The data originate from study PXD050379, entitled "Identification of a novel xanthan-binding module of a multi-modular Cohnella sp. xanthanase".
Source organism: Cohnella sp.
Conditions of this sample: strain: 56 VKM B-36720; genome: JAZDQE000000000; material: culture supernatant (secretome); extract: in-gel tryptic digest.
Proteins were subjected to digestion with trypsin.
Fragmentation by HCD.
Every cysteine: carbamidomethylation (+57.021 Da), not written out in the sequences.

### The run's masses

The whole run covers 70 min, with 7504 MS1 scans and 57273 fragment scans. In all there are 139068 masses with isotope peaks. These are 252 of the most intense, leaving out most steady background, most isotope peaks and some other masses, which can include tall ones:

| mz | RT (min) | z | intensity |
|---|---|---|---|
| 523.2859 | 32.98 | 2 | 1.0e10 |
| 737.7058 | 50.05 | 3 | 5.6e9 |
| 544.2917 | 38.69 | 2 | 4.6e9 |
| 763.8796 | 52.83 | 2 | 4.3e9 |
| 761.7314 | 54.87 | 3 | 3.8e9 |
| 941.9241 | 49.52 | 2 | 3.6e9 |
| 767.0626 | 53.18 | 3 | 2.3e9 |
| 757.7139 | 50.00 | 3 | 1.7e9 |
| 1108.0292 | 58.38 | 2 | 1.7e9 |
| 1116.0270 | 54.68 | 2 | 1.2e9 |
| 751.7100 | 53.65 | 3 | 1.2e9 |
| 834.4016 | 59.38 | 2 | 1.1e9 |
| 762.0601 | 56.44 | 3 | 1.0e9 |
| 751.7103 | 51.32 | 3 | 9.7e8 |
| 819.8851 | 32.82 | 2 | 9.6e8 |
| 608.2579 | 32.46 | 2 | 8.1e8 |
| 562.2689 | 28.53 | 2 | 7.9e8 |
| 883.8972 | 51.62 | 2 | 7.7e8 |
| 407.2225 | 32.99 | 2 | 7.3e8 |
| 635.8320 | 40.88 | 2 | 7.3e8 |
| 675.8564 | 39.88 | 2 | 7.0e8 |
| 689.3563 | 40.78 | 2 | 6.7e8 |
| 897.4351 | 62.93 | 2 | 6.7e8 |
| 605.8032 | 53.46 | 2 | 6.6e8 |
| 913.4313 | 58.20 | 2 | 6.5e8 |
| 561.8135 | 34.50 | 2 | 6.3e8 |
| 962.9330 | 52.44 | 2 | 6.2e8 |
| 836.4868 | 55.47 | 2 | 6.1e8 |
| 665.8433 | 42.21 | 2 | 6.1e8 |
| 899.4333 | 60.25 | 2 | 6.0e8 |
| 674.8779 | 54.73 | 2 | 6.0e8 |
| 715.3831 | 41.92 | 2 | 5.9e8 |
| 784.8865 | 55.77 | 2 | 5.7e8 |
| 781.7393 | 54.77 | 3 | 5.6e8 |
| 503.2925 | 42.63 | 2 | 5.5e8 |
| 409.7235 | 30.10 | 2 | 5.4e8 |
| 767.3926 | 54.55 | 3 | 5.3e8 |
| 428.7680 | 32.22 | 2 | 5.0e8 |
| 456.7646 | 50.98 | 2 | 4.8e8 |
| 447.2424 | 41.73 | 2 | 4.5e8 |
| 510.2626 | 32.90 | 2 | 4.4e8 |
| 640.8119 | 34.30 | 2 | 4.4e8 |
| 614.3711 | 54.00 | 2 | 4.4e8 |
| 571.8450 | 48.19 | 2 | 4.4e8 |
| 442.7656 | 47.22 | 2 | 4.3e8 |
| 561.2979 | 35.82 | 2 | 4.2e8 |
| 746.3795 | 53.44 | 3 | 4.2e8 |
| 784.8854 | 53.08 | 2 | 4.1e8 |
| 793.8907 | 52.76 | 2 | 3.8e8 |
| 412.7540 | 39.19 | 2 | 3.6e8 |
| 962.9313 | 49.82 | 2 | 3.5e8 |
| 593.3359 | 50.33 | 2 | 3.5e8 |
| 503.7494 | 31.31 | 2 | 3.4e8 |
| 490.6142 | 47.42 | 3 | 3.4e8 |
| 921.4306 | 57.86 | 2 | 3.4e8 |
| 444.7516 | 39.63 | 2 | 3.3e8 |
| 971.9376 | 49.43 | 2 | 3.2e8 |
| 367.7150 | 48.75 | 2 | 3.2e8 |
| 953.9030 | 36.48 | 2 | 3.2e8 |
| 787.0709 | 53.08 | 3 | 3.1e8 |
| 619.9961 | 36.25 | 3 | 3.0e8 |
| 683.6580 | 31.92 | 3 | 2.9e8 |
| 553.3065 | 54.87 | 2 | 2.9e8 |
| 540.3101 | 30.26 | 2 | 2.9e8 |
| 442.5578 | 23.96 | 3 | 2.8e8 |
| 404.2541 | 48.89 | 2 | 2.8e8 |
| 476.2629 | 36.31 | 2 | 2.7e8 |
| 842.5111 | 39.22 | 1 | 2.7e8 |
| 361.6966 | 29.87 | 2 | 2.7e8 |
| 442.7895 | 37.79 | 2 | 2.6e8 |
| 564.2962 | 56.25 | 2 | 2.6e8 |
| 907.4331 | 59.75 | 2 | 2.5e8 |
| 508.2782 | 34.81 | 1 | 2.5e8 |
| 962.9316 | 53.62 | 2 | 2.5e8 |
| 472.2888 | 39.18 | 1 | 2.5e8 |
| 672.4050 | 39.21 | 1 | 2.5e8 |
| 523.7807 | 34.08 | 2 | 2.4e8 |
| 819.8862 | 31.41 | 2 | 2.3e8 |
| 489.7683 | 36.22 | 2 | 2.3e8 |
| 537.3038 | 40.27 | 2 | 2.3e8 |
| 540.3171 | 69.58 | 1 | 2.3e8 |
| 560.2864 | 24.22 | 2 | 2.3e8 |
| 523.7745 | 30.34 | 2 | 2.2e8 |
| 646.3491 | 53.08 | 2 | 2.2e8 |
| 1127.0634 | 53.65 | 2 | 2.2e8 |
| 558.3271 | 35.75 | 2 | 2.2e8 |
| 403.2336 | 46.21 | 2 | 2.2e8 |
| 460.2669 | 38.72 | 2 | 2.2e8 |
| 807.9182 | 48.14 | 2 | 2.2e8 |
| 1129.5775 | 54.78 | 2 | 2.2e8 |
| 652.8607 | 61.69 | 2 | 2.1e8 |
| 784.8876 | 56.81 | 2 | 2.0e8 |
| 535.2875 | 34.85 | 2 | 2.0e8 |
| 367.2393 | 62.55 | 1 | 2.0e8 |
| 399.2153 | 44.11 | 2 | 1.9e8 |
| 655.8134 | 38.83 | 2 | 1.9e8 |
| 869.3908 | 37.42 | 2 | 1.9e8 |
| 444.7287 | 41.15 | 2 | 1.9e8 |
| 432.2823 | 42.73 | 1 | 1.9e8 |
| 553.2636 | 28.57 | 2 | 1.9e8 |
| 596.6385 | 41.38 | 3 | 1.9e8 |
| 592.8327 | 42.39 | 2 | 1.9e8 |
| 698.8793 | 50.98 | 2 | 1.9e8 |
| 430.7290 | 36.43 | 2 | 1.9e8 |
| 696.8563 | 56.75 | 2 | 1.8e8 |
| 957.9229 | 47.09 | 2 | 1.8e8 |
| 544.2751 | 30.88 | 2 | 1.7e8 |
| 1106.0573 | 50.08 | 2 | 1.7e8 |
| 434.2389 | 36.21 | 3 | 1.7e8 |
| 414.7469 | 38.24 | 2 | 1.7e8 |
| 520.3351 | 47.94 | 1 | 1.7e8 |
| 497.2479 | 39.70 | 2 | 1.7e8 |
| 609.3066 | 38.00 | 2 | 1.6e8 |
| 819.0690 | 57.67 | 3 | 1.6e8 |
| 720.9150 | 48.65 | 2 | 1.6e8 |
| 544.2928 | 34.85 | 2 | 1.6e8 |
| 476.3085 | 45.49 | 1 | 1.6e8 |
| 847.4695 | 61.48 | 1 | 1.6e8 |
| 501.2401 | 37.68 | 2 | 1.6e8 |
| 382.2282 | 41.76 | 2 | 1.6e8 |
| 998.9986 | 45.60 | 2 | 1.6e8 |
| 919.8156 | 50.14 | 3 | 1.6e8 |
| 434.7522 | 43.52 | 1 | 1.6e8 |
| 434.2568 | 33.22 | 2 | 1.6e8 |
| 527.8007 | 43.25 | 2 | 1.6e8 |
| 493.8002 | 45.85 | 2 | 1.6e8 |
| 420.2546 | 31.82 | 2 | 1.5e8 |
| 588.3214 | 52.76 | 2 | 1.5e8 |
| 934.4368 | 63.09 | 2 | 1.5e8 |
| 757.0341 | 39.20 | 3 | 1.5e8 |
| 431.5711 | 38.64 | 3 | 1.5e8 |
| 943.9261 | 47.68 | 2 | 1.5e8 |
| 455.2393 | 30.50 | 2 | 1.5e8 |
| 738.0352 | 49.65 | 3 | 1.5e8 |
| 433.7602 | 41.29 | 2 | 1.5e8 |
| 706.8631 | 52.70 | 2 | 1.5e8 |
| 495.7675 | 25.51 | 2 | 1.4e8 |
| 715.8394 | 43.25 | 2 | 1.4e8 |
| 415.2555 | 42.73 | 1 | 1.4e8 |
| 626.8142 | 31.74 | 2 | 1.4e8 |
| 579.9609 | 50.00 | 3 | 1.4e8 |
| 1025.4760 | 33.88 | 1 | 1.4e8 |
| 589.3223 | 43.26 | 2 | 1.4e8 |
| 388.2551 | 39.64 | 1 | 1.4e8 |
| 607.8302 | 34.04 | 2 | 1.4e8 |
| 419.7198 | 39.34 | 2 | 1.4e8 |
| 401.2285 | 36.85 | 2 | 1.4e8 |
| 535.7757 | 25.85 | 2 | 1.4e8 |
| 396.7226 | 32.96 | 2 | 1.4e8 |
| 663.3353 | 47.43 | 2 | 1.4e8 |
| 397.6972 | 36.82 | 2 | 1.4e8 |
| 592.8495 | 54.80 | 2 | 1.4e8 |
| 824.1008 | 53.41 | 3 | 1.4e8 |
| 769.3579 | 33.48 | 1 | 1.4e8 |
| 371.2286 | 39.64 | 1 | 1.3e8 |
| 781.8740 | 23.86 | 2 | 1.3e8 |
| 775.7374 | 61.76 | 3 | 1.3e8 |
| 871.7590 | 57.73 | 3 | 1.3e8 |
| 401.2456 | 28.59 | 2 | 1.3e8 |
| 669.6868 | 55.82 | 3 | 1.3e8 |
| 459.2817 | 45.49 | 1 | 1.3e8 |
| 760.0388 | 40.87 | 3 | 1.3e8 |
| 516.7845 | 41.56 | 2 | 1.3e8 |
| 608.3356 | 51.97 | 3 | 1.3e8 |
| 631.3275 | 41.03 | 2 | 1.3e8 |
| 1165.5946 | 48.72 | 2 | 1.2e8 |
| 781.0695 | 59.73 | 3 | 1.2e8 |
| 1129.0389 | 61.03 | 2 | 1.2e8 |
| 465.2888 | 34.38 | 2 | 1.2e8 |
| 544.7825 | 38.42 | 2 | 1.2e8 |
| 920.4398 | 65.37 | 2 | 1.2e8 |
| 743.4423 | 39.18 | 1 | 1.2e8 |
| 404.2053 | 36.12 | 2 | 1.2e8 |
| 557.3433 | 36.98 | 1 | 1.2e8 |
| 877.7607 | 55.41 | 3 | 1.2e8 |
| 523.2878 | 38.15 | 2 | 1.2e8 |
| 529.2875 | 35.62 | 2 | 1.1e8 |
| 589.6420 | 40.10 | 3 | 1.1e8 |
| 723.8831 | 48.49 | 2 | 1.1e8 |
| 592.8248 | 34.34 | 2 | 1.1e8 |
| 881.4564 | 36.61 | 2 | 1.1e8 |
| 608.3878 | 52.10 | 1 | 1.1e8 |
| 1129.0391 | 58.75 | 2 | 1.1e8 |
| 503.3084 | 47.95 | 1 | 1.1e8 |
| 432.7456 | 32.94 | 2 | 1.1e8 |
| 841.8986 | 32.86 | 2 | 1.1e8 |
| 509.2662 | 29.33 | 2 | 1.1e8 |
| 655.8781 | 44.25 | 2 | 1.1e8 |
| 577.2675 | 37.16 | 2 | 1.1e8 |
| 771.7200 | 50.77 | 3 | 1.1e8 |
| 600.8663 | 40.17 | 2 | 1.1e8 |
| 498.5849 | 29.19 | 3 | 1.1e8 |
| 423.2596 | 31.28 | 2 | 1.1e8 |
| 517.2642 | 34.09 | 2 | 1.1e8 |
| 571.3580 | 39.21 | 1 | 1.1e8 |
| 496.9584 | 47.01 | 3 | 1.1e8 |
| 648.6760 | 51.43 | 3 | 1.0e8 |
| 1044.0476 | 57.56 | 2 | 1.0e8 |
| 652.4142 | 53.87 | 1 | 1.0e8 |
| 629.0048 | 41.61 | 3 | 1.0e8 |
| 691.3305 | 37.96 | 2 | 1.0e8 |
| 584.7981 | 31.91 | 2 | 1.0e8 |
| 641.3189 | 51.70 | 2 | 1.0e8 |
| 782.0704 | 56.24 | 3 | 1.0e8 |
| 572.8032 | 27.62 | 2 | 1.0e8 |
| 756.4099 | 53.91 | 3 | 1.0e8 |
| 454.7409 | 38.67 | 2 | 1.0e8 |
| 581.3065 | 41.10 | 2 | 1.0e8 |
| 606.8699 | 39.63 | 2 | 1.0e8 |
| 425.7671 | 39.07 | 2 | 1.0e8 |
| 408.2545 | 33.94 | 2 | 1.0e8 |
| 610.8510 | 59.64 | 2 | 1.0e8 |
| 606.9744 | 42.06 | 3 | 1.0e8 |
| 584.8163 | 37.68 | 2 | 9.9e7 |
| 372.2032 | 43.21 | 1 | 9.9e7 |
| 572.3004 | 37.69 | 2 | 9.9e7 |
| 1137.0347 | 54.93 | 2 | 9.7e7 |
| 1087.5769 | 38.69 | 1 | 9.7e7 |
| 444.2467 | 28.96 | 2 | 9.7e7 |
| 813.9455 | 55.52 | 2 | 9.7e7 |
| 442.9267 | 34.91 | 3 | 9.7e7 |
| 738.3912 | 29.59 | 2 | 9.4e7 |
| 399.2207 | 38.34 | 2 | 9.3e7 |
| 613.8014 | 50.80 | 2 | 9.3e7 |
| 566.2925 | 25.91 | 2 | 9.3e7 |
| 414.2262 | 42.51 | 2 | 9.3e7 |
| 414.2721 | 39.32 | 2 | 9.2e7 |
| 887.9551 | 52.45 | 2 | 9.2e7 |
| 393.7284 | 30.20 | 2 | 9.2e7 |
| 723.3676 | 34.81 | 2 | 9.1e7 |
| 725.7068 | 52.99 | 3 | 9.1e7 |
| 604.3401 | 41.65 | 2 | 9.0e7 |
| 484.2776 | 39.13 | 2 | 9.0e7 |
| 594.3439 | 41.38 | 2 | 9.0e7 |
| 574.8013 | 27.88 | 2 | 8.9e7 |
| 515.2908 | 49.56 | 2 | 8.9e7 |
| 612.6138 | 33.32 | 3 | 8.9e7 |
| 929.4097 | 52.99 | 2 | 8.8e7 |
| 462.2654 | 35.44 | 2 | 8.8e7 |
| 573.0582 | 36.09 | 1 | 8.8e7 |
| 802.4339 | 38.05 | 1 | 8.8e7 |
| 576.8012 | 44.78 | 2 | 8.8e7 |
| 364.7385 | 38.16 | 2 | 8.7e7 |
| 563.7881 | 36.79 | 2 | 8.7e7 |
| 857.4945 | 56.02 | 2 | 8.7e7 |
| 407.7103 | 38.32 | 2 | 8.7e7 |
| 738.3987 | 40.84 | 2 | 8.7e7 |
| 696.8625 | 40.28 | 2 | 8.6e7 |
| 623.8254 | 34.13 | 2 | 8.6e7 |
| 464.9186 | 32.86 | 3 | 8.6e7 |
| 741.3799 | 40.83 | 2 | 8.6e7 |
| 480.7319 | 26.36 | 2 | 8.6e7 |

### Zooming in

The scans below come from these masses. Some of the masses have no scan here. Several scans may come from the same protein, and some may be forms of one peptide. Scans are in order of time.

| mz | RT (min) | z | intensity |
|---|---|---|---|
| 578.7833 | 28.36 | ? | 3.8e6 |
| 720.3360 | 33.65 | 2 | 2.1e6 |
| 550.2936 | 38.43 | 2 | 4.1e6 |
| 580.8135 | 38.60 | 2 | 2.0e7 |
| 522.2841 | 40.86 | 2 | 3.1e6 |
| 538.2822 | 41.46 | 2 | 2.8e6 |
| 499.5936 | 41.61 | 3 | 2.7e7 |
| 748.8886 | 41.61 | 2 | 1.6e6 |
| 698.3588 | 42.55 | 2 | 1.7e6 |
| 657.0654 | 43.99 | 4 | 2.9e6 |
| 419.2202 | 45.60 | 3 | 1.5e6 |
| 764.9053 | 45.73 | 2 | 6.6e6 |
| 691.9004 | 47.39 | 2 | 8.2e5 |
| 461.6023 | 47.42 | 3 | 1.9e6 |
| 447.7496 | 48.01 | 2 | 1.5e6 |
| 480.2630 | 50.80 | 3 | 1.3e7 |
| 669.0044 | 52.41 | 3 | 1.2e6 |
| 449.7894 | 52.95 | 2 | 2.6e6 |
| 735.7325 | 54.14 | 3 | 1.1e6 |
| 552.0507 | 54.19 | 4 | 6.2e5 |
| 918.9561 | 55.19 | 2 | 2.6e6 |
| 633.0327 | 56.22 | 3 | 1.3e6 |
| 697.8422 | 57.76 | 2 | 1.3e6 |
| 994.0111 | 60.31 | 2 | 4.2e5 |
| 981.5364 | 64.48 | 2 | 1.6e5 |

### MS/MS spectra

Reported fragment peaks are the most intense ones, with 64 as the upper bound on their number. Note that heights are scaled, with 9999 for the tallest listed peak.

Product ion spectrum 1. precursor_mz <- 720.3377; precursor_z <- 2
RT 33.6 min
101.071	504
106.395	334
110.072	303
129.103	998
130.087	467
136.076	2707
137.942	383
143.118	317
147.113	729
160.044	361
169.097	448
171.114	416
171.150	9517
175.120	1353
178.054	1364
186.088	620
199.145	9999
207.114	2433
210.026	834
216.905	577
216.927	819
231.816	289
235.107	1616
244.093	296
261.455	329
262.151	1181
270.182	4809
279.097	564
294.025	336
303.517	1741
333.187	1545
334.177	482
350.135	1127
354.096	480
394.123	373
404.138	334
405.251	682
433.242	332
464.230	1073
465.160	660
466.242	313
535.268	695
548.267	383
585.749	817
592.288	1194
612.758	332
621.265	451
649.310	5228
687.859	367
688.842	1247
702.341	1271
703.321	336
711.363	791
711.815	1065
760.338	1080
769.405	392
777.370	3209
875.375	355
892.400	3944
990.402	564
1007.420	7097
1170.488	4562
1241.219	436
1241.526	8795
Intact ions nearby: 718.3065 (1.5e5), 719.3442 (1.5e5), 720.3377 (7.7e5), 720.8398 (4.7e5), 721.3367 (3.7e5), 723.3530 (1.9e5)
Match: VVAYDDQGGAMASR
How sure: 0.99
Fragment assignments: 101.071 is Imm-Q, 136.076 is Imm-Y, 143.118 is VA-CO internal, 171.114 is VA internal, 171.150 is a2, 175.120 is y1, 186.088 is QG internal, 199.145 is b2, 207.114 is AY-CO internal, 235.107 is AY internal, 244.093 is DQ internal, 262.151 is y2, 270.182 is b3, 279.097 is YD internal, 333.187 is y3, 334.177 is VAY internal, 350.135 is AYD internal, 394.123 is YDD internal, 405.251 is a4, 433.242 is b4, 464.230 is y4, 465.160 is AYDD internal, 535.268 is y5, 548.267 is b5, 585.749 is y11^2, 592.288 is y6, 612.758 is y12-NH3^2, 621.265 is y12^2, 649.310 is y7, 711.815 is p-NH3^2, 760.338 is y8-NH3, 777.370 is y8, 875.375 is y9-NH3, 892.400 is y9, 990.402 is y10-NH3, 1007.420 is y10, 1170.488 is y11, 1241.526 is y12

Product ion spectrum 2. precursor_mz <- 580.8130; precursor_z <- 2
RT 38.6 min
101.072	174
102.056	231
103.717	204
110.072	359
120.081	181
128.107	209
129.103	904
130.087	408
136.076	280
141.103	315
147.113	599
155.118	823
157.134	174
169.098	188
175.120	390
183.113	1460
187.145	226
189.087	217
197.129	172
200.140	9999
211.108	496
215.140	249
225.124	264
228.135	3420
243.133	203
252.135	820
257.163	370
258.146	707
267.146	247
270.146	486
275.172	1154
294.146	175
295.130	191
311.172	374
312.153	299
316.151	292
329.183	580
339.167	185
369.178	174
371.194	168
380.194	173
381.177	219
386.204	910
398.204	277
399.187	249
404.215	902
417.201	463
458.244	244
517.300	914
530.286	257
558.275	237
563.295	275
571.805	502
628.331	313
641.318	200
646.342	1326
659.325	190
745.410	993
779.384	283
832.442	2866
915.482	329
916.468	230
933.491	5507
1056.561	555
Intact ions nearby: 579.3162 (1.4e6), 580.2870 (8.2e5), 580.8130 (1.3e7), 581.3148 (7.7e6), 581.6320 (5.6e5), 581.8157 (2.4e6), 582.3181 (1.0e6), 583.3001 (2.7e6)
Match: NLTSVEIEQK
How sure: 0.99
Fragment assignments: 101.072 is Imm-Q, 102.056 is Imm-E, 129.103 is y1-H2O, 130.087 is y1-NH3, 147.113 is y1, 187.145 is LT-CO internal, 189.087 is TS internal, 197.129 is LT-H2O internal, 200.140 is a2, 211.108 is b2-NH3, 215.140 is LT internal, 225.124 is EI-H2O internal, 228.135 is b2, 243.133 is EI internal, 257.163 is y2-H2O, 258.146 is y2-NH3, 275.172 is y2, 311.172 is b3-H2O, 312.153 is b3-NH3, 316.151 is SVE internal, 329.183 is b3, 371.194 is IEQ internal, 386.204 is y3-H2O, 398.204 is b4-H2O, 399.187 is b4-NH3, 404.215 is y3, 417.201 is TSVE internal, 458.244 is y8-H2O^2, 517.300 is y4, 571.805 is p-H2O^2, 628.331 is y5-H2O, 646.342 is y5, 745.410 is y6, 832.442 is y7, 915.482 is y8-H2O, 916.468 is y8-NH3, 933.491 is y8

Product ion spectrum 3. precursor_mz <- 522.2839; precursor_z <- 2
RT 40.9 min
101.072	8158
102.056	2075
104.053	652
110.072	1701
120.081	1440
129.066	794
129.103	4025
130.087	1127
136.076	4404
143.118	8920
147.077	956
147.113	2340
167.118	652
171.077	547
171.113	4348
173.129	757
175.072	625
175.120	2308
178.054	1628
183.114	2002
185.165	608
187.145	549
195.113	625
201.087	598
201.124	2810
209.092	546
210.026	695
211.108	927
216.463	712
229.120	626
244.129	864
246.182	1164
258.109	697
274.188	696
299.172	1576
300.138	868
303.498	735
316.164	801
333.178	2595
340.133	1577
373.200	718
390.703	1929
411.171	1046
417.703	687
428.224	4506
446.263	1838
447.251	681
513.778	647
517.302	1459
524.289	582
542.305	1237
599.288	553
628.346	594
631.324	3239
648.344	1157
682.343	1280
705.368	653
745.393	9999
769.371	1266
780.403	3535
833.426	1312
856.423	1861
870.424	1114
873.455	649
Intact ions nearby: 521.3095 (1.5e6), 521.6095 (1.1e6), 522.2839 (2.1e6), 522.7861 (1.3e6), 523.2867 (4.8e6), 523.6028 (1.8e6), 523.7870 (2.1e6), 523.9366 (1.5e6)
Match: GIQPMAIGEK
How sure: 0.99
Fragment assignments: 101.072 is Imm-Q, 102.056 is Imm-E, 104.053 is Imm-M, 129.103 is y1-H2O, 130.087 is y1-NH3, 143.118 is a2, 147.113 is y1, 171.113 is b2, 299.172 is b3, 300.138 is PMA internal, 316.164 is y6-NH3^2, 333.178 is y3, 373.200 is y7^2, 428.224 is y8-H2O^2, 446.263 is y4, 517.302 is y5, 599.288 is PMAIGE internal, 648.344 is y6, 745.393 is y7, 856.423 is y8-NH3, 873.455 is y8

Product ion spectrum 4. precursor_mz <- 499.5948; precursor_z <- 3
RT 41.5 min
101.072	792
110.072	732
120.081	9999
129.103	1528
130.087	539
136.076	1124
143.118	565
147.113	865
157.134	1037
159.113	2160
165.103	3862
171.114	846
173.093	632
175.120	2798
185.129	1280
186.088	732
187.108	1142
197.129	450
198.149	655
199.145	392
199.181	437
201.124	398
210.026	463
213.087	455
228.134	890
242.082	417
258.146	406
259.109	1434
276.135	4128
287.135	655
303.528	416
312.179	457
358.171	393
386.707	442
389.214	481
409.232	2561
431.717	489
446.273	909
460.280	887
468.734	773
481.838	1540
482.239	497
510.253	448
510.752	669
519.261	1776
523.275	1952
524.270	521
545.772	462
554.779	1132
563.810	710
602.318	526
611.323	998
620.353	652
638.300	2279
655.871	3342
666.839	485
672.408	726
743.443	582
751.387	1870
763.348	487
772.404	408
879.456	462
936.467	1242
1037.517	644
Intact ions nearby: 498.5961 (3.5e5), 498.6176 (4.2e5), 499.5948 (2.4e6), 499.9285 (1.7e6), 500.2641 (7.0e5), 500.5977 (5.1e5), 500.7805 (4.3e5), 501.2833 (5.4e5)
Match: FQLATGQLDNPHR
How sure: 0.99
Fragment assignments: 101.072 is Imm-Q, 110.072 is Imm-H, 120.081 is Imm-F, 157.134 is LA-CO internal, 173.093 is AT internal, 175.120 is y1, 185.129 is LA internal, 186.088 is GQ internal, 259.109 is b2-NH3, 276.135 is b2, 287.135 is TGQ internal, 312.179 is y2, 358.171 is ATGQ internal, 409.232 is y3, 431.717 is y7-NH3^2, 468.734 is y8^2, 510.253 is y9-H2O^2, 510.752 is y9-NH3^2, 519.261 is y9^2, 523.275 is y4, 545.772 is y10-H2O^2, 554.779 is y10^2, 602.318 is y11-H2O^2, 611.323 is y11^2, 638.300 is y5, 666.839 is y12-NH3^2, 751.387 is y6, 936.467 is y8, 1037.517 is y9

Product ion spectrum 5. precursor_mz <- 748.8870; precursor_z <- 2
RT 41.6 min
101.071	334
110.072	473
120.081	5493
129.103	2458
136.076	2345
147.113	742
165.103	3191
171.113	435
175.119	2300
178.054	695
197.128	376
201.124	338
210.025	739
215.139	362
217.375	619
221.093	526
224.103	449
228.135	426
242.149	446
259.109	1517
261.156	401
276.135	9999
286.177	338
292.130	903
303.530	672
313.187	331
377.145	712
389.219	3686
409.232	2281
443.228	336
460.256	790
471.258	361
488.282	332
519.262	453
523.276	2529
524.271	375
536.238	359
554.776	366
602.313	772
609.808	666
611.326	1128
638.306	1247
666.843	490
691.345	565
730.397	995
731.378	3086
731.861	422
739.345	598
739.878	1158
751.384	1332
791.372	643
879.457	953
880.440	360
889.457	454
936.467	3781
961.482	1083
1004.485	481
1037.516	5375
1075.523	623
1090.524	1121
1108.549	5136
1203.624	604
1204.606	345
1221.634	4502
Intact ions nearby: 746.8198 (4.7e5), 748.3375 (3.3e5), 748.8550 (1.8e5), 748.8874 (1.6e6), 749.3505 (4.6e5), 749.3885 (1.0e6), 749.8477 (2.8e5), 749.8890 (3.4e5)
The same neutral mass as scan 4, in a different charge state and at about the same time. The peaks in common include that scan's y4, y5, y6, y8, y9, y9^2, y10^2 and y11^2.
Match: FQLATGQLDNPHR
How sure: 0.99
Fragment assignments: 101.071 is Imm-Q, 110.072 is Imm-H, 120.081 is Imm-F, 175.119 is y1, 242.149 is QL internal, 259.109 is b2-NH3, 276.135 is b2, 286.177 is LAT internal, 313.187 is QLA internal, 389.219 is b3, 409.232 is y3, 443.228 is b4-NH3, 460.256 is b4, 519.262 is y9^2, 523.276 is y4, 554.776 is y10^2, 602.313 is y11-H2O^2, 611.326 is y11^2, 638.306 is y5, 666.843 is y12-NH3^2, 739.878 is p-H2O^2, 751.384 is y6, 936.467 is y8, 1037.516 is y9, 1108.549 is y10, 1203.624 is y11-H2O, 1204.606 is y11-NH3, 1221.634 is y11

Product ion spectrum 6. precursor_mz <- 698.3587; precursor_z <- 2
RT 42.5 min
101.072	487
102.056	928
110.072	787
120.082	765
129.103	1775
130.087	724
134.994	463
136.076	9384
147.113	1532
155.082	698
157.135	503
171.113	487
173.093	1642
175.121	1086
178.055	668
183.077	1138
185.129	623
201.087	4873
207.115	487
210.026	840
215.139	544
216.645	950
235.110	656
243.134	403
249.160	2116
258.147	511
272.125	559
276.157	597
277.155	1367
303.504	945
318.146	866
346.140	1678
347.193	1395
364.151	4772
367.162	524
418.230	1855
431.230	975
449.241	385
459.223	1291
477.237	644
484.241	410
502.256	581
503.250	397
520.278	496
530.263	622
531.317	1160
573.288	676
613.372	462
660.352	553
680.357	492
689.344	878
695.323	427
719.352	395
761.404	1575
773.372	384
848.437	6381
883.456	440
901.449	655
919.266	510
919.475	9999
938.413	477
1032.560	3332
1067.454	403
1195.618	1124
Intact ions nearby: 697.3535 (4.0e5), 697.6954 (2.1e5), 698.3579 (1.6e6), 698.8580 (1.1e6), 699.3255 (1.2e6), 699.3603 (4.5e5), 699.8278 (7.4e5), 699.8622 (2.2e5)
Match: EAYLASTEIAAEK
How sure: 0.99
Fragment assignments: 102.056 is a1, 129.103 is y1-H2O, 130.087 is y1-NH3, 136.076 is Imm-Y, 147.113 is y1, 157.135 is LA-CO internal, 173.093 is a2, 183.077 is b2-H2O, 185.129 is LA internal, 201.087 is b2, 207.115 is AY-CO internal, 215.139 is EI-CO internal, 235.110 is AY internal, 243.134 is EI internal, 249.160 is YL-CO internal, 258.147 is y2-H2O, 272.125 is AAE internal, 276.157 is y2, 277.155 is YL internal, 346.140 is b3-H2O, 347.193 is y3, 364.151 is b3, 418.230 is y4, 449.241 is a4, 459.223 is b4-H2O, 477.237 is b4, 530.263 is b5-H2O, 531.317 is y5, 660.352 is y6, 689.344 is p-H2O^2, 761.404 is y7, 848.437 is y8, 919.475 is y9, 1032.560 is y10, 1195.618 is y11

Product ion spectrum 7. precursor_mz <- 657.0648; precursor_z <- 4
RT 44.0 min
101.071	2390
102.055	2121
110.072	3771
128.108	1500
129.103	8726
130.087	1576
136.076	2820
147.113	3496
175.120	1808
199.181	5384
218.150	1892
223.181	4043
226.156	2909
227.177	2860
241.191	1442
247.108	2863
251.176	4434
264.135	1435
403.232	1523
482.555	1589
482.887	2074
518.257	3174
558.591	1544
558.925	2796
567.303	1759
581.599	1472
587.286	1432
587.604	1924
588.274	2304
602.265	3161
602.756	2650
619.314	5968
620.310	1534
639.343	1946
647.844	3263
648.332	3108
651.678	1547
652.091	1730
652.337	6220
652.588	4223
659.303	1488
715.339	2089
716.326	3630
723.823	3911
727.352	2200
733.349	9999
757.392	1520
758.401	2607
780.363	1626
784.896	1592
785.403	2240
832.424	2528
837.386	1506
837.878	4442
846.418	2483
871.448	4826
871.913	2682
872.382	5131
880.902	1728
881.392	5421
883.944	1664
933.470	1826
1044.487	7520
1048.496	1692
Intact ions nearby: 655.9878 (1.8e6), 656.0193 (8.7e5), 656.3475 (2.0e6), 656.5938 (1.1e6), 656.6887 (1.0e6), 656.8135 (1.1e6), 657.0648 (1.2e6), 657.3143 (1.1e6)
Match: QYETDHPNVHIELDSLNTDQQK via the M+1 peak
How sure: 0.85
Other contenders: anything else 0.15
Fragment assignments: 101.071 is a1, 102.055 is Imm-E, 110.072 is Imm-H, 129.103 is y1-H2O, 130.087 is y1-NH3, 136.076 is Imm-Y, 147.113 is y1, 264.135 is a2, 403.232 is y3, 518.257 is y4, 602.265 is b10-H2O^2, 602.756 is b10-NH3^2, 619.314 is y5, 659.303 is b11-NH3^2, 715.339 is y6-H2O, 716.326 is y6-NH3, 723.823 is b12-NH3^2, 733.349 is y6, 780.363 is b13-NH3^2, 837.386 is b14-H2O^2, 837.878 is b14-NH3^2, 880.902 is b15-H2O^2, 881.392 is b15-NH3^2, 933.470 is y8, 1048.496 is y9

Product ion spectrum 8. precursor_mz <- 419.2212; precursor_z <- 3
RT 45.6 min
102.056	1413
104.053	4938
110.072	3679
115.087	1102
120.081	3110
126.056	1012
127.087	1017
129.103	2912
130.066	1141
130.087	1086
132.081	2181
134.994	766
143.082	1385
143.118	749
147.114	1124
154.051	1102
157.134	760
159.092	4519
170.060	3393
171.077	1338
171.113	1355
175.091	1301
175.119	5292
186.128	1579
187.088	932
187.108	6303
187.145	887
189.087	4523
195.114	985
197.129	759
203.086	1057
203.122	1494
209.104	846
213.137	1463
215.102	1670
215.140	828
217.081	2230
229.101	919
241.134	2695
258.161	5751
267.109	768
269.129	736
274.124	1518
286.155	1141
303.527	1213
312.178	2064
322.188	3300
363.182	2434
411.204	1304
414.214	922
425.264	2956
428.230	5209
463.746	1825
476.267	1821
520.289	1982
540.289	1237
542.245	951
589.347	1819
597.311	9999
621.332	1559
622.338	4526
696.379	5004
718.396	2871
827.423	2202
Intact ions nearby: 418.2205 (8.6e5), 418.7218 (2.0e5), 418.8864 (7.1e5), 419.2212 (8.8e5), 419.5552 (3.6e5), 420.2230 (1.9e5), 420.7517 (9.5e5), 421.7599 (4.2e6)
Match: SELAHELIGMR
How sure: 0.99
Fragment assignments: 102.056 is Imm-E, 104.053 is Imm-M, 110.072 is Imm-H, 175.119 is y1, 189.087 is a2, 217.081 is b2, 322.188 is LAH internal, 363.182 is y3, 428.230 is y7^2, 463.746 is y8^2, 476.267 is y4, 520.289 is y9^2, 589.347 is y5, 718.396 is y6

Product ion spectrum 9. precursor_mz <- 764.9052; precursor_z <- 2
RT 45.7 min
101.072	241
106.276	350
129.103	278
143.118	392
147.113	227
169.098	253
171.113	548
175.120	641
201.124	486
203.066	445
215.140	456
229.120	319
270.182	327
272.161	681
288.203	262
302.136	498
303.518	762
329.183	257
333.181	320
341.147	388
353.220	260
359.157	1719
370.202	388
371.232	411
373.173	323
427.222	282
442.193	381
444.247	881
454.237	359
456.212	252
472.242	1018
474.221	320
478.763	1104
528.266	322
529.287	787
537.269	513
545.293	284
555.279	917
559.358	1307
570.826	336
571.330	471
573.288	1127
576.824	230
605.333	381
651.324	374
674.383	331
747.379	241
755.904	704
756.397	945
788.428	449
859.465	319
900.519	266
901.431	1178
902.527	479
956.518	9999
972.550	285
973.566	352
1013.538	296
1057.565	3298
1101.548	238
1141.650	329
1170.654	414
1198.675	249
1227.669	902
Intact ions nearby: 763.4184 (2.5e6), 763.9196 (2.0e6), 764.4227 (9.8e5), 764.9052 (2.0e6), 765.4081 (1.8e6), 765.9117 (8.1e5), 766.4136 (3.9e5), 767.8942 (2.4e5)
Match: SDVGLTPANDGTIIR
How sure: 0.99
Fragment assignments: 143.118 is GL-CO internal, 169.098 is PA internal, 171.113 is GL internal, 175.120 is y1, 203.066 is b2, 215.140 is LT internal, 270.182 is VGL internal, 272.161 is GLT internal, 288.203 is y2, 302.136 is b3, 341.147 is b4-H2O, 359.157 is b4, 371.232 is VGLT internal, 444.247 is a5, 472.242 is b5, 478.763 is y9^2, 529.287 is y10^2, 545.293 is a6, 555.279 is b6-H2O, 559.358 is y5, 573.288 is b6, 576.824 is y11-H2O^2, 605.333 is y12-H2O^2, 674.383 is y6, 755.904 is p-H2O^2, 756.397 is p-NH3^2, 788.428 is y7, 859.465 is y8, 956.518 is y9, 1057.565 is y10, 1170.654 is y11, 1227.669 is y12

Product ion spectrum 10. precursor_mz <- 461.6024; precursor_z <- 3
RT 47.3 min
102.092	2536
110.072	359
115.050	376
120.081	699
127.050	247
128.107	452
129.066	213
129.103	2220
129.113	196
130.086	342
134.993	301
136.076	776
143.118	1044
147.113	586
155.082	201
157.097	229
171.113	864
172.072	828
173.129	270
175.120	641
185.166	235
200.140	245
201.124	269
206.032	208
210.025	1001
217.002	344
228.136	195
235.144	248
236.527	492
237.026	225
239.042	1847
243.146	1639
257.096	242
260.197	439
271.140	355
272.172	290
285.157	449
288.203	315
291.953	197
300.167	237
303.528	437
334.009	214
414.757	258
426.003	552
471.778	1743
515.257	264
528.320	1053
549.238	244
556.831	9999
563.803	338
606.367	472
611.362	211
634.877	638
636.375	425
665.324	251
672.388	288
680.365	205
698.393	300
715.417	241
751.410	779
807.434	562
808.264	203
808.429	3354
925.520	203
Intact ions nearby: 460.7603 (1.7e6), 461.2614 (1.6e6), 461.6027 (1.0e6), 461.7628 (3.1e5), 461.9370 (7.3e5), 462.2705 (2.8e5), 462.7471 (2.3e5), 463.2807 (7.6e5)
Match: GGGVGINLSSLRPR
How sure: 0.99
Fragment assignments: 115.050 is b2, 129.113 is Imm-R, 172.072 is b3, 175.120 is y1, 243.146 is a4, 271.140 is b4, 272.172 is y2, 285.157 is GIN internal, 414.757 is y7^2, 471.778 is y8^2, 528.320 is y9^2, 556.831 is y10^2, 606.367 is y11^2, 611.362 is y5-NH3, 634.877 is y12^2, 698.393 is y6-NH3, 715.417 is y6, 925.520 is y8-NH3

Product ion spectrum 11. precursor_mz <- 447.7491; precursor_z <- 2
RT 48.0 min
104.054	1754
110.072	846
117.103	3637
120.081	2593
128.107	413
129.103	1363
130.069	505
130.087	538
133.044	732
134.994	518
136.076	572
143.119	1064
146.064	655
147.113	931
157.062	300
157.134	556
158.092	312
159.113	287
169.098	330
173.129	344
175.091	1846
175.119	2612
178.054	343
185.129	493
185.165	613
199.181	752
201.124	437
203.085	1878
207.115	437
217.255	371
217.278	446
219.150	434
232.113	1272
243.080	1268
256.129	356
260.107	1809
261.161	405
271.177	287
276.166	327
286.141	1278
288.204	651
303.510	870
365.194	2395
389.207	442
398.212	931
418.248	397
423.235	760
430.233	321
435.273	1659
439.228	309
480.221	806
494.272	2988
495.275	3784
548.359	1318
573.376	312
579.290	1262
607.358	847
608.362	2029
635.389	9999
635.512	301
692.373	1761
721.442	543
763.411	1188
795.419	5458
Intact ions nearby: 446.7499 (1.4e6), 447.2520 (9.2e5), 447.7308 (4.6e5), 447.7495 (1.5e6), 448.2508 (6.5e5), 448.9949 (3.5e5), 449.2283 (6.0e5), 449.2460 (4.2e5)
Match: VCSLFLR
How sure: 0.99
Fragment assignments: 120.081 is Imm-F, 133.044 is Imm-C(cam), 158.092 is y1-NH3, 175.119 is y1, 232.113 is a2, 260.107 is b2, 271.177 is y2-NH3, 288.204 is y2, 389.207 is y6-H2O^2, 398.212 is y6^2, 418.248 is y3-NH3, 435.273 is y3, 548.359 is y4, 635.389 is y5, 795.419 is y6

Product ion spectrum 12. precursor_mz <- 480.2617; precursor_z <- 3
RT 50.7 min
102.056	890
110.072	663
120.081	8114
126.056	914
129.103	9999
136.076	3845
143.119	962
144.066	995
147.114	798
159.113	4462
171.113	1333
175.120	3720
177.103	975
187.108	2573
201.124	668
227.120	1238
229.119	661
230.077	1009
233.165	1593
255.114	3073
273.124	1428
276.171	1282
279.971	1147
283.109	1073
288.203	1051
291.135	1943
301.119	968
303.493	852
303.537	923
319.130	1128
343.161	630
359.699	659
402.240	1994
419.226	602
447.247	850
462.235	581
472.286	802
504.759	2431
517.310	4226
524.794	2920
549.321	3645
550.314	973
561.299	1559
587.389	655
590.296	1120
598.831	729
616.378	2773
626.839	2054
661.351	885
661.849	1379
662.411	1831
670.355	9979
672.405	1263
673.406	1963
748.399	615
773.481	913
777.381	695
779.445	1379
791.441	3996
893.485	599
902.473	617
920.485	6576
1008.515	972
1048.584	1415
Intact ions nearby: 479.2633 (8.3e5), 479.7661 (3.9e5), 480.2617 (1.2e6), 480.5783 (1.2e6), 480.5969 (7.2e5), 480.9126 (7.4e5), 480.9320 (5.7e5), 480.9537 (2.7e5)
Match: VSGFKEELFNLR
How sure: 0.99
Fragment assignments: 102.056 is Imm-E, 120.081 is Imm-F, 159.113 is a2, 175.120 is y1, 187.108 is b2, 276.171 is FK internal, 288.203 is y2, 462.235 is GFKE internal, 524.794 is y8^2, 549.321 is y4, 626.839 is y10^2, 661.351 is y11-H2O^2, 661.849 is y11-NH3^2, 670.355 is y11^2, 777.381 is b7, 791.441 is y6, 902.473 is y7-H2O, 920.485 is y7, 1048.584 is y8

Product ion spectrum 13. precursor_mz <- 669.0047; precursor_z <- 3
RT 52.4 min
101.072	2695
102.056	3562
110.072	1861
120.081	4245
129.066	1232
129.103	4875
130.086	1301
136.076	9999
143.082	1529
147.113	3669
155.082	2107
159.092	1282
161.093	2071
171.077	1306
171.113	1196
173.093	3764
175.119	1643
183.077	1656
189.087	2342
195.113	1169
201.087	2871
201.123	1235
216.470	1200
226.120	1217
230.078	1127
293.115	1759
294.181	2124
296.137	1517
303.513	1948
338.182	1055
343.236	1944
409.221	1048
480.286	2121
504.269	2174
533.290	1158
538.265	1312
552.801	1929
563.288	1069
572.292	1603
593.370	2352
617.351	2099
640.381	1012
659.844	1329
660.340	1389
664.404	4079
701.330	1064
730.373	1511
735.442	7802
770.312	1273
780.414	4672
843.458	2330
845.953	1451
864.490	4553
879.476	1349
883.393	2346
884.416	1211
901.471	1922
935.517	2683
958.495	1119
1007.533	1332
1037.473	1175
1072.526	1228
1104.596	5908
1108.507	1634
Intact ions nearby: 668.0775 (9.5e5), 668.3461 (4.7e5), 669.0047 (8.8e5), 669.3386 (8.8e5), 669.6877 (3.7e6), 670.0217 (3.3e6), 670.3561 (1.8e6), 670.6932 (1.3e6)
Match: EAYEASHIPGAVYLDLEK
How sure: 0.90
Fragment assignments: 102.056 is a1, 110.072 is Imm-H, 129.103 is y1-H2O, 130.086 is y1-NH3, 136.076 is Imm-Y, 147.113 is y1, 173.093 is a2, 183.077 is b2-H2O, 201.087 is b2, 226.120 is PGA internal, 296.137 is ASH internal, 338.182 is SHI internal, 409.221 is ASHI internal, 504.269 is y4, 552.801 is y10^2, 617.351 is y5, 770.312 is b7-H2O, 780.414 is y6, 879.476 is y7, 883.393 is b8-H2O, 1007.533 is y9, 1037.473 is b10-H2O, 1104.596 is y10, 1108.507 is b11-H2O

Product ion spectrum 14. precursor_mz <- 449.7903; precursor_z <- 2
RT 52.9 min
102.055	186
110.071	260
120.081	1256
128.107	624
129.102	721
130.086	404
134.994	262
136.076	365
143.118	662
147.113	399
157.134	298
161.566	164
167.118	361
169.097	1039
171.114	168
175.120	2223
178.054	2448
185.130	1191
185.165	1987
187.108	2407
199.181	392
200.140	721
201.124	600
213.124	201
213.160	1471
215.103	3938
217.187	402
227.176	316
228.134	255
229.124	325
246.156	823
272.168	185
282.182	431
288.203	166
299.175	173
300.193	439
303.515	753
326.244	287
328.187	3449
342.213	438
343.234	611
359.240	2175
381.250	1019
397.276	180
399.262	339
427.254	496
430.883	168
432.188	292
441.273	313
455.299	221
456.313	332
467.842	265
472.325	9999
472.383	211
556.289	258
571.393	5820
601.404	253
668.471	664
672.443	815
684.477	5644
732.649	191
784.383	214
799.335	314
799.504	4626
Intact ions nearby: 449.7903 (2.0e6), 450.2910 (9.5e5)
Match: VDLVILAR
How sure: 0.99
Fragment assignments: 157.134 is LA-CO internal, 175.120 is y1, 185.130 is LA internal, 185.165 is LV-CO internal, 187.108 is a2, 199.181 is IL-CO internal, 213.160 is LV internal, 215.103 is b2, 227.176 is IL internal, 246.156 is y2, 300.193 is a3, 326.244 is LVI internal, 328.187 is b3, 342.213 is y3-NH3, 359.240 is y3, 399.262 is a4, 427.254 is b4, 441.273 is p-NH3^2, 455.299 is y4-NH3, 472.325 is y4, 571.393 is y5, 684.477 is y6, 799.504 is y7

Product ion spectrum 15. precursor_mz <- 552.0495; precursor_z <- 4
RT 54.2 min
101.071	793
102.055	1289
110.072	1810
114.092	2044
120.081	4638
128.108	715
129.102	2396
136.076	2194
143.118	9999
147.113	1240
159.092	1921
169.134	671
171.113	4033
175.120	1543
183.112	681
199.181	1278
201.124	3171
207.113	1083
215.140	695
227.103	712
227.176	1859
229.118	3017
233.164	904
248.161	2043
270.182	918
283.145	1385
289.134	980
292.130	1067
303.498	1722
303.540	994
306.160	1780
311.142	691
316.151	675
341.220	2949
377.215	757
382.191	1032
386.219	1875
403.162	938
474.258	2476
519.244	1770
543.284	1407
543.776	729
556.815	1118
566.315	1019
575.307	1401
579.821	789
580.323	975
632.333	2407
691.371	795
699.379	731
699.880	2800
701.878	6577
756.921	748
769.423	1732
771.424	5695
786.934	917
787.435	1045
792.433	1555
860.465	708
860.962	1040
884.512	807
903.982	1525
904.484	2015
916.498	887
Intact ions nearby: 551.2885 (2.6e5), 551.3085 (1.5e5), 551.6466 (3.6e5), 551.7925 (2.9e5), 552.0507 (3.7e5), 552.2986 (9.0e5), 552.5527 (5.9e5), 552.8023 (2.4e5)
Match: GLVESFGIPFHHIPVTPETK
How sure: 0.99
Fragment assignments: 102.055 is Imm-E, 110.072 is Imm-H, 120.081 is Imm-F, 129.102 is y1-H2O, 143.118 is a2, 147.113 is y1, 171.113 is b2, 183.112 is VT-H2O internal, 201.124 is VT internal, 227.103 is PE internal, 229.118 is y4-NH3^2, 248.161 is y2, 270.182 is b3, 292.130 is SFG internal, 316.151 is VES internal, 377.215 is y7-H2O^2, 382.191 is PFH internal, 386.219 is y7^2, 474.258 is y4, 575.307 is y5, 579.821 is y10^2, 580.323 is y10^2 iso1, 632.333 is PFHHI internal, 701.878 is y12^2, 771.424 is y7, 786.934 is y14^2, 787.435 is y14^2 iso1, 860.465 is y15^2, 860.962 is y15^2 iso1, 884.512 is y8, 903.982 is y16^2, 904.484 is y16^2 iso1

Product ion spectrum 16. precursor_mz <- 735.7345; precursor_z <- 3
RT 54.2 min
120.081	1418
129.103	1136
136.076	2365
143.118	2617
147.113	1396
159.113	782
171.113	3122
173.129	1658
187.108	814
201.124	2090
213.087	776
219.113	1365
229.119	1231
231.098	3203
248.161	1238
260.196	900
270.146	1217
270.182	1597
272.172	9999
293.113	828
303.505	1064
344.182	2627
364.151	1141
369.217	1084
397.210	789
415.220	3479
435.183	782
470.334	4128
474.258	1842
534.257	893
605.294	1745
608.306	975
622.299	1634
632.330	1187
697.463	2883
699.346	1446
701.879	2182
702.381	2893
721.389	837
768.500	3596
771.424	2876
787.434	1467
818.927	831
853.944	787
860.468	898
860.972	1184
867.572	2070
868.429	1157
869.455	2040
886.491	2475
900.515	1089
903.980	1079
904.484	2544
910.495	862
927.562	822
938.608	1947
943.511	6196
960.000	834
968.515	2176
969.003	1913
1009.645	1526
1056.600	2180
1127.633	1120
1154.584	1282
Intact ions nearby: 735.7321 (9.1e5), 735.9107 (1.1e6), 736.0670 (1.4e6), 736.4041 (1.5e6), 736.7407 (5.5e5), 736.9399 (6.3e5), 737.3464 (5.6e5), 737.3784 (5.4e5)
Same neutral mass as scan 15, at another charge and at about the same time. Shared peaks include that scan's b3, y1, y2, y4, y7, y12^2, y15^2 and y16^2.
Match: GLVESFGIPFHHIPVTPETK
How sure: 0.90
Fragment assignments: 120.081 is Imm-F, 129.103 is y1-H2O, 143.118 is a2, 147.113 is y1, 171.113 is b2, 229.119 is y4-NH3^2, 248.161 is y2, 270.182 is b3, 364.151 is ESF internal, 474.258 is y4, 632.330 is PFHHI internal, 701.879 is y12^2, 702.381 is y12^2 iso1, 771.424 is y7, 860.468 is y15^2, 860.972 is y15^2 iso1, 903.980 is y16^2, 960.000 is y17-NH3^2

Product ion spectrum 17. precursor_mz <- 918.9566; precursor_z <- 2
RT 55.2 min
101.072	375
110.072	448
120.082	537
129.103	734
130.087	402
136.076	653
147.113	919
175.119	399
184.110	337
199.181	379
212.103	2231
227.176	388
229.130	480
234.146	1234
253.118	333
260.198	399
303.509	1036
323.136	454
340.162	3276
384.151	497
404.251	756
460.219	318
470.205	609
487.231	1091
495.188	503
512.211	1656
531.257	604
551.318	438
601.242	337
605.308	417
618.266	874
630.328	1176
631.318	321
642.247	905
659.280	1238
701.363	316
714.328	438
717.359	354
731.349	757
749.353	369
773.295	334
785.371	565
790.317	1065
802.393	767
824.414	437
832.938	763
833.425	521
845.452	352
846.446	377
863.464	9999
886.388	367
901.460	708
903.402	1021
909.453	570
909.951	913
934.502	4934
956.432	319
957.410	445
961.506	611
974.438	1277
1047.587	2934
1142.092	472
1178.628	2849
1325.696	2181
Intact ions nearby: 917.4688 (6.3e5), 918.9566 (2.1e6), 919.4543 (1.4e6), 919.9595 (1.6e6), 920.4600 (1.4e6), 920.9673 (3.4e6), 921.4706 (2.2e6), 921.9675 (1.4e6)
Match: GDPNQFMLAPGSAFAVSK
How sure: 0.99
Fragment assignments: 101.072 is Imm-Q, 120.082 is Imm-F, 129.103 is y1-H2O, 130.087 is y1-NH3, 147.113 is y1, 184.110 is PN-CO internal, 212.103 is PN internal, 234.146 is y2, 340.162 is PNQ internal, 384.151 is b4, 404.251 is y4, 460.219 is PGSAF internal, 487.231 is PNQF internal, 495.188 is b5-NH3, 512.211 is b5, 531.257 is PGSAFA internal, 551.318 is y5, 642.247 is b6-NH3, 659.280 is b6, 773.295 is b7-NH3, 790.317 is b7, 824.414 is y16-NH3^2, 832.938 is y16^2, 845.452 is y9-H2O, 846.446 is y9-NH3, 863.464 is y9, 886.388 is b8-NH3, 903.402 is b8, 909.951 is p-H2O^2, 934.502 is y10, 956.432 is b9-H2O, 957.410 is b9-NH3, 974.438 is b9, 1047.587 is y11, 1178.628 is y12, 1325.696 is y13

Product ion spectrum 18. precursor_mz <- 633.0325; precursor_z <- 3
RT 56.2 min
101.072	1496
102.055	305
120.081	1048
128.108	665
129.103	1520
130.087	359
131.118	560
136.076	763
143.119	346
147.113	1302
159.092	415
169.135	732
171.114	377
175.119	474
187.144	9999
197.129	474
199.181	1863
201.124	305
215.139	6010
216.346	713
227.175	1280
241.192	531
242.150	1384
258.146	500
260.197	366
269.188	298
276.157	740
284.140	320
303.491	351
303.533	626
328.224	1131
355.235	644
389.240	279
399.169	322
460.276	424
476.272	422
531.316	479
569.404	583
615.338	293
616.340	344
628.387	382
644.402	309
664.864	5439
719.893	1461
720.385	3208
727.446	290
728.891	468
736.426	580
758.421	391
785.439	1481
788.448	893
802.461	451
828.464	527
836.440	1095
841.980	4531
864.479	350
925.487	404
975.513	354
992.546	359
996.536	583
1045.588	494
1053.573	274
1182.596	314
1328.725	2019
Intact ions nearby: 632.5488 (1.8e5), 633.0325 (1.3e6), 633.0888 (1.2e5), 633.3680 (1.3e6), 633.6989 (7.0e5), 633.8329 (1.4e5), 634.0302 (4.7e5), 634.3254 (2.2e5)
Match: TLIIQPWDKSALAAIEK
How sure: 0.99
Fragment assignments: 101.072 is Imm-Q, 102.055 is Imm-E, 129.103 is y1-H2O, 130.087 is y1-NH3, 147.113 is y1, 159.092 is Imm-W, 187.144 is a2, 197.129 is b2-H2O, 199.181 is LI-CO internal, 215.139 is b2, 227.175 is LI internal, 242.150 is IQ internal, 258.146 is y2-H2O, 276.157 is y2, 284.140 is PW internal, 328.224 is b3, 355.235 is IIQ internal, 389.240 is y3, 399.169 is PWD internal, 460.276 is y4, 531.316 is y5, 616.340 is y11^2, 644.402 is y6, 664.864 is y12^2, 719.893 is y13-H2O^2, 720.385 is y13-NH3^2, 728.891 is y13^2, 785.439 is y14^2, 802.461 is y8, 841.980 is y15^2, 1045.588 is y10, 1328.725 is y12

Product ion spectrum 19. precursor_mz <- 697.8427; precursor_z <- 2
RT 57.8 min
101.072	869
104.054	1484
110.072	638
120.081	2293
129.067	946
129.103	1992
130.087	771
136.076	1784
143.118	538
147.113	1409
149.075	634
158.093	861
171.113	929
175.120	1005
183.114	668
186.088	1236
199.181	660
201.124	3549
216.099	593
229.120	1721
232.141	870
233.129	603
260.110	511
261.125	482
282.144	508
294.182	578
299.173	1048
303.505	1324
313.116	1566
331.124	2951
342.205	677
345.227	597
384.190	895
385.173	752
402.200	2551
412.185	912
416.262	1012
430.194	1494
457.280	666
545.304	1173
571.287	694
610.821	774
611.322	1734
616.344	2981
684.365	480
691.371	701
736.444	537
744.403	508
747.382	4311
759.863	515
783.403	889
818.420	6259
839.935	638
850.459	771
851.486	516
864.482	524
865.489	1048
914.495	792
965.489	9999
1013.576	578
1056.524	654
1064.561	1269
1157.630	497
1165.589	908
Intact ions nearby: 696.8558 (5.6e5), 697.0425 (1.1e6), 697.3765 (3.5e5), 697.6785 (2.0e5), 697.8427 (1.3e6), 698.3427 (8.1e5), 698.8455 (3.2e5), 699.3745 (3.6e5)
Match: AGSDVFAMAEALGR
How sure: 0.99
Fragment assignments: 101.072 is a2, 104.054 is Imm-M, 120.081 is Imm-F, 129.067 is b2, 143.118 is LG-CO internal, 158.093 is y1-NH3, 171.113 is LG internal, 175.120 is y1, 216.099 is b3, 232.141 is y2, 313.116 is b4-H2O, 331.124 is b4, 345.227 is y3, 402.200 is a5, 412.185 is b5-H2O, 416.262 is y4, 430.194 is b5, 545.304 is y5, 616.344 is y6, 747.382 is y7, 818.420 is y8, 965.489 is y9, 1064.561 is y10

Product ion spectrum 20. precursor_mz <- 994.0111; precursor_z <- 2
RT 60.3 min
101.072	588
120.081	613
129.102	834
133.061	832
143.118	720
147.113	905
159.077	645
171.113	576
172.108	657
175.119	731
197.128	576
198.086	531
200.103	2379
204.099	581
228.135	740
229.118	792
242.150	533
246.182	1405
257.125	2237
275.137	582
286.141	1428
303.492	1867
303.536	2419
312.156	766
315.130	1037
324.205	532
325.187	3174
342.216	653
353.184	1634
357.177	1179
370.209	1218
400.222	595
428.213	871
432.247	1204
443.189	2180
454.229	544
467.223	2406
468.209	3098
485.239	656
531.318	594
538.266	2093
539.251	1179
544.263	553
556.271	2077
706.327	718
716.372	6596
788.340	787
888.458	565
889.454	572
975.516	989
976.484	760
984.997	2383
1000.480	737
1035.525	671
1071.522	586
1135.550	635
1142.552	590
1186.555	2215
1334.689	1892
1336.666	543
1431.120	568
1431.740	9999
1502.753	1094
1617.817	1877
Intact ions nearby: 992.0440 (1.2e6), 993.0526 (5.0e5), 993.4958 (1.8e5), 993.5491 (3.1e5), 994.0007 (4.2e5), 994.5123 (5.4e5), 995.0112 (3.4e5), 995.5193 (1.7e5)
Match: QAGIDAPPTTFEDLVADVK
How sure: 0.99
Fragment assignments: 101.072 is a1, 120.081 is Imm-F, 129.102 is y1-H2O, 143.118 is GI-CO internal, 147.113 is y1, 171.113 is GI internal, 172.108 is a2, 200.103 is b2, 229.118 is ID internal, 242.150 is AGI internal, 246.182 is y2, 257.125 is b3, 286.141 is GID internal, 342.216 is a4, 353.184 is b4-NH3, 357.177 is AGID internal, 370.209 is b4, 432.247 is y4, 467.223 is b5-H2O, 468.209 is b5-NH3, 485.239 is b5, 531.318 is y5, 538.266 is b6-H2O, 539.251 is b6-NH3, 556.271 is b6, 716.372 is y13^2, 888.458 is y8, 889.454 is y8 iso1, 984.997 is p-H2O^2, 1035.525 is y9, 1334.689 is y12, 1431.740 is y13, 1617.817 is y15

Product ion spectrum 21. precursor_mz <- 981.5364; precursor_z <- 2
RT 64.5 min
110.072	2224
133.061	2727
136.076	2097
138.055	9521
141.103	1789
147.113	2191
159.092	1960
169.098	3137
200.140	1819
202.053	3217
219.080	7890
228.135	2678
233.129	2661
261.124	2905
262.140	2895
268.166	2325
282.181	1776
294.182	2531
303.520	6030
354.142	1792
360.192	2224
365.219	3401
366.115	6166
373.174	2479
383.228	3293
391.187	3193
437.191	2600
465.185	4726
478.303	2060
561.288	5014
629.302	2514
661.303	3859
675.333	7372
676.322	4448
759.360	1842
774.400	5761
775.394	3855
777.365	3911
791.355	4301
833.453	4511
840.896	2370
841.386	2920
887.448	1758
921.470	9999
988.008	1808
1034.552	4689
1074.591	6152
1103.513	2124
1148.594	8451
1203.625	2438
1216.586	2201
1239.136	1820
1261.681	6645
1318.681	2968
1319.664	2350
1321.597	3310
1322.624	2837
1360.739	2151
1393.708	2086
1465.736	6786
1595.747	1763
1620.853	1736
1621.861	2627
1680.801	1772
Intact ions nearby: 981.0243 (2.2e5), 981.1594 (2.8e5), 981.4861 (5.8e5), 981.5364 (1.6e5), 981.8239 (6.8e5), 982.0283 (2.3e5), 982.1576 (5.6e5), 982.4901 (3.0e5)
Match: APLTIFDEPYLGLDAVAR via the M+1 peak
How sure: 0.90
Fragment assignments: 136.076 is Imm-Y, 141.103 is a2, 169.098 is b2, 282.181 is b3, 365.219 is b4-H2O, 383.228 is b4, 478.303 is b5-H2O, 887.448 is b8, 1074.591 is y10, 1203.625 is y11, 1318.681 is y12, 1465.736 is y13

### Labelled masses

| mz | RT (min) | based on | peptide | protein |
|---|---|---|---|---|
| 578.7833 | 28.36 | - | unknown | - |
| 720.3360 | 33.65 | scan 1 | VVAYDDQGGAMASR | Sulfurtransferase (A0ABT6TQY0) |
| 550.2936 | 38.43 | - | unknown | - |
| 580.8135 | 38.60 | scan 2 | NLTSVEIEQK | rpmC |
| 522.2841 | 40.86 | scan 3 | GIQPMAIGEK | Extracellular solute-binding protein (A0ABT6TPD2) |
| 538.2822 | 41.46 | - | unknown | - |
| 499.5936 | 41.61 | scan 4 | FQLATGQLDNPHR | rpmC |
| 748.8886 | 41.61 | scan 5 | FQLATGQLDNPHR | rpmC |
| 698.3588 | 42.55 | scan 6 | EAYLASTEIAAEK | Vitamin B12-dependent ribonucleotide reductase (A0ABT6TE60) |
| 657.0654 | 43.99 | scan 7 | QYETDHPNVHIELDSLNTDQQK via the M+1 peak | Extracellular solute-binding protein (A0ABT6TPD2) |
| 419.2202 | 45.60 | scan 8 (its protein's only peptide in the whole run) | SELAHELIGMR | Tetratricopeptide repeat protein (A0ABT6TLJ4) (rests on one peptide) |
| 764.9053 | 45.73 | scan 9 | SDVGLTPANDGTIIR | frr |
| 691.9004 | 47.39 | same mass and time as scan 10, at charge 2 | GGGVGINLSSLRPR | Vitamin B12-dependent ribonucleotide reductase (A0ABT6TE60) |
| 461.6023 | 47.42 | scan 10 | GGGVGINLSSLRPR | Vitamin B12-dependent ribonucleotide reductase (A0ABT6TE60) |
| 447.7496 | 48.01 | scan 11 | VCSLFLR | Vitamin B12-dependent ribonucleotide reductase (A0ABT6TE60) |
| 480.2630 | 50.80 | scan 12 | VSGFKEELFNLR | rpmC |
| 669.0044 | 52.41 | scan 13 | EAYEASHIPGAVYLDLEK | Sulfurtransferase (A0ABT6TQY0) |
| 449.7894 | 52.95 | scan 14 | VDLVILAR | purU |
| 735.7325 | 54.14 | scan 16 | GLVESFGIPFHHIPVTPETK | purU |
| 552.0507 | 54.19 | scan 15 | GLVESFGIPFHHIPVTPETK | purU |
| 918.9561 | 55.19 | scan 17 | GDPNQFMLAPGSAFAVSK | Extracellular solute-binding protein (A0ABT6TPD2) |
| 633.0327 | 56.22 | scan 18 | TLIIQPWDKSALAAIEK | frr |
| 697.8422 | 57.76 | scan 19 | AGSDVFAMAEALGR | Vitamin B12-dependent ribonucleotide reductase (A0ABT6TE60) |
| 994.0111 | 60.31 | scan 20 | QAGIDAPPTTFEDLVADVK | Extracellular solute-binding protein (A0ABT6TPD2) |
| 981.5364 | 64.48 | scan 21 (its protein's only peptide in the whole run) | APLTIFDEPYLGLDAVAR via the M+1 peak | ABC transporter ATP-binding protein (A0ABT6TT51) (rests on one peptide) |

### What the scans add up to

- Scans 1 and 13: 2 peptides of Sulfurtransferase (KB449_30275, A0ABT6TQY0, Cohnella hashimotonis). These scans cover residues 38-55 and 93-106 of its 288 residues.
- Scans 2, 4, 5 and 12: 3 peptides of Large ribosomal subunit protein uL29 (rpmC, A0ABT6T985, Cohnella hashimotonis). These scans cover residues 8-42 of its 66 residues.
- Scans 3, 7, 17 and 20: 4 peptides of Extracellular solute-binding protein (KB449_27275, A0ABT6TPD2, Cohnella hashimotonis). These scans cover residues 91-112, 196-214, 220-229 and 340-357 of its 465 residues.
- Scans 6, 10, 11 and 19: 4 peptides of Vitamin B12-dependent ribonucleotide reductase (KB449_09115, A0ABT6TE60, Cohnella hashimotonis). These scans cover residues 181-194, 466-478 and 749-769 of its 890 residues.
- Scans 9 and 18: 2 peptides of Ribosome-recycling factor (frr, A0ABT6TH82, Cohnella hashimotonis). These scans cover residues 64-80 and 85-99 of its 184 residues.
- Scans 14, 15 and 16: 2 peptides of Formyltetrahydrofolate deformylase (purU, A0ABT6TK66, Cohnella hashimotonis). These scans cover residues 146-165 and 180-187 of its 300 residues.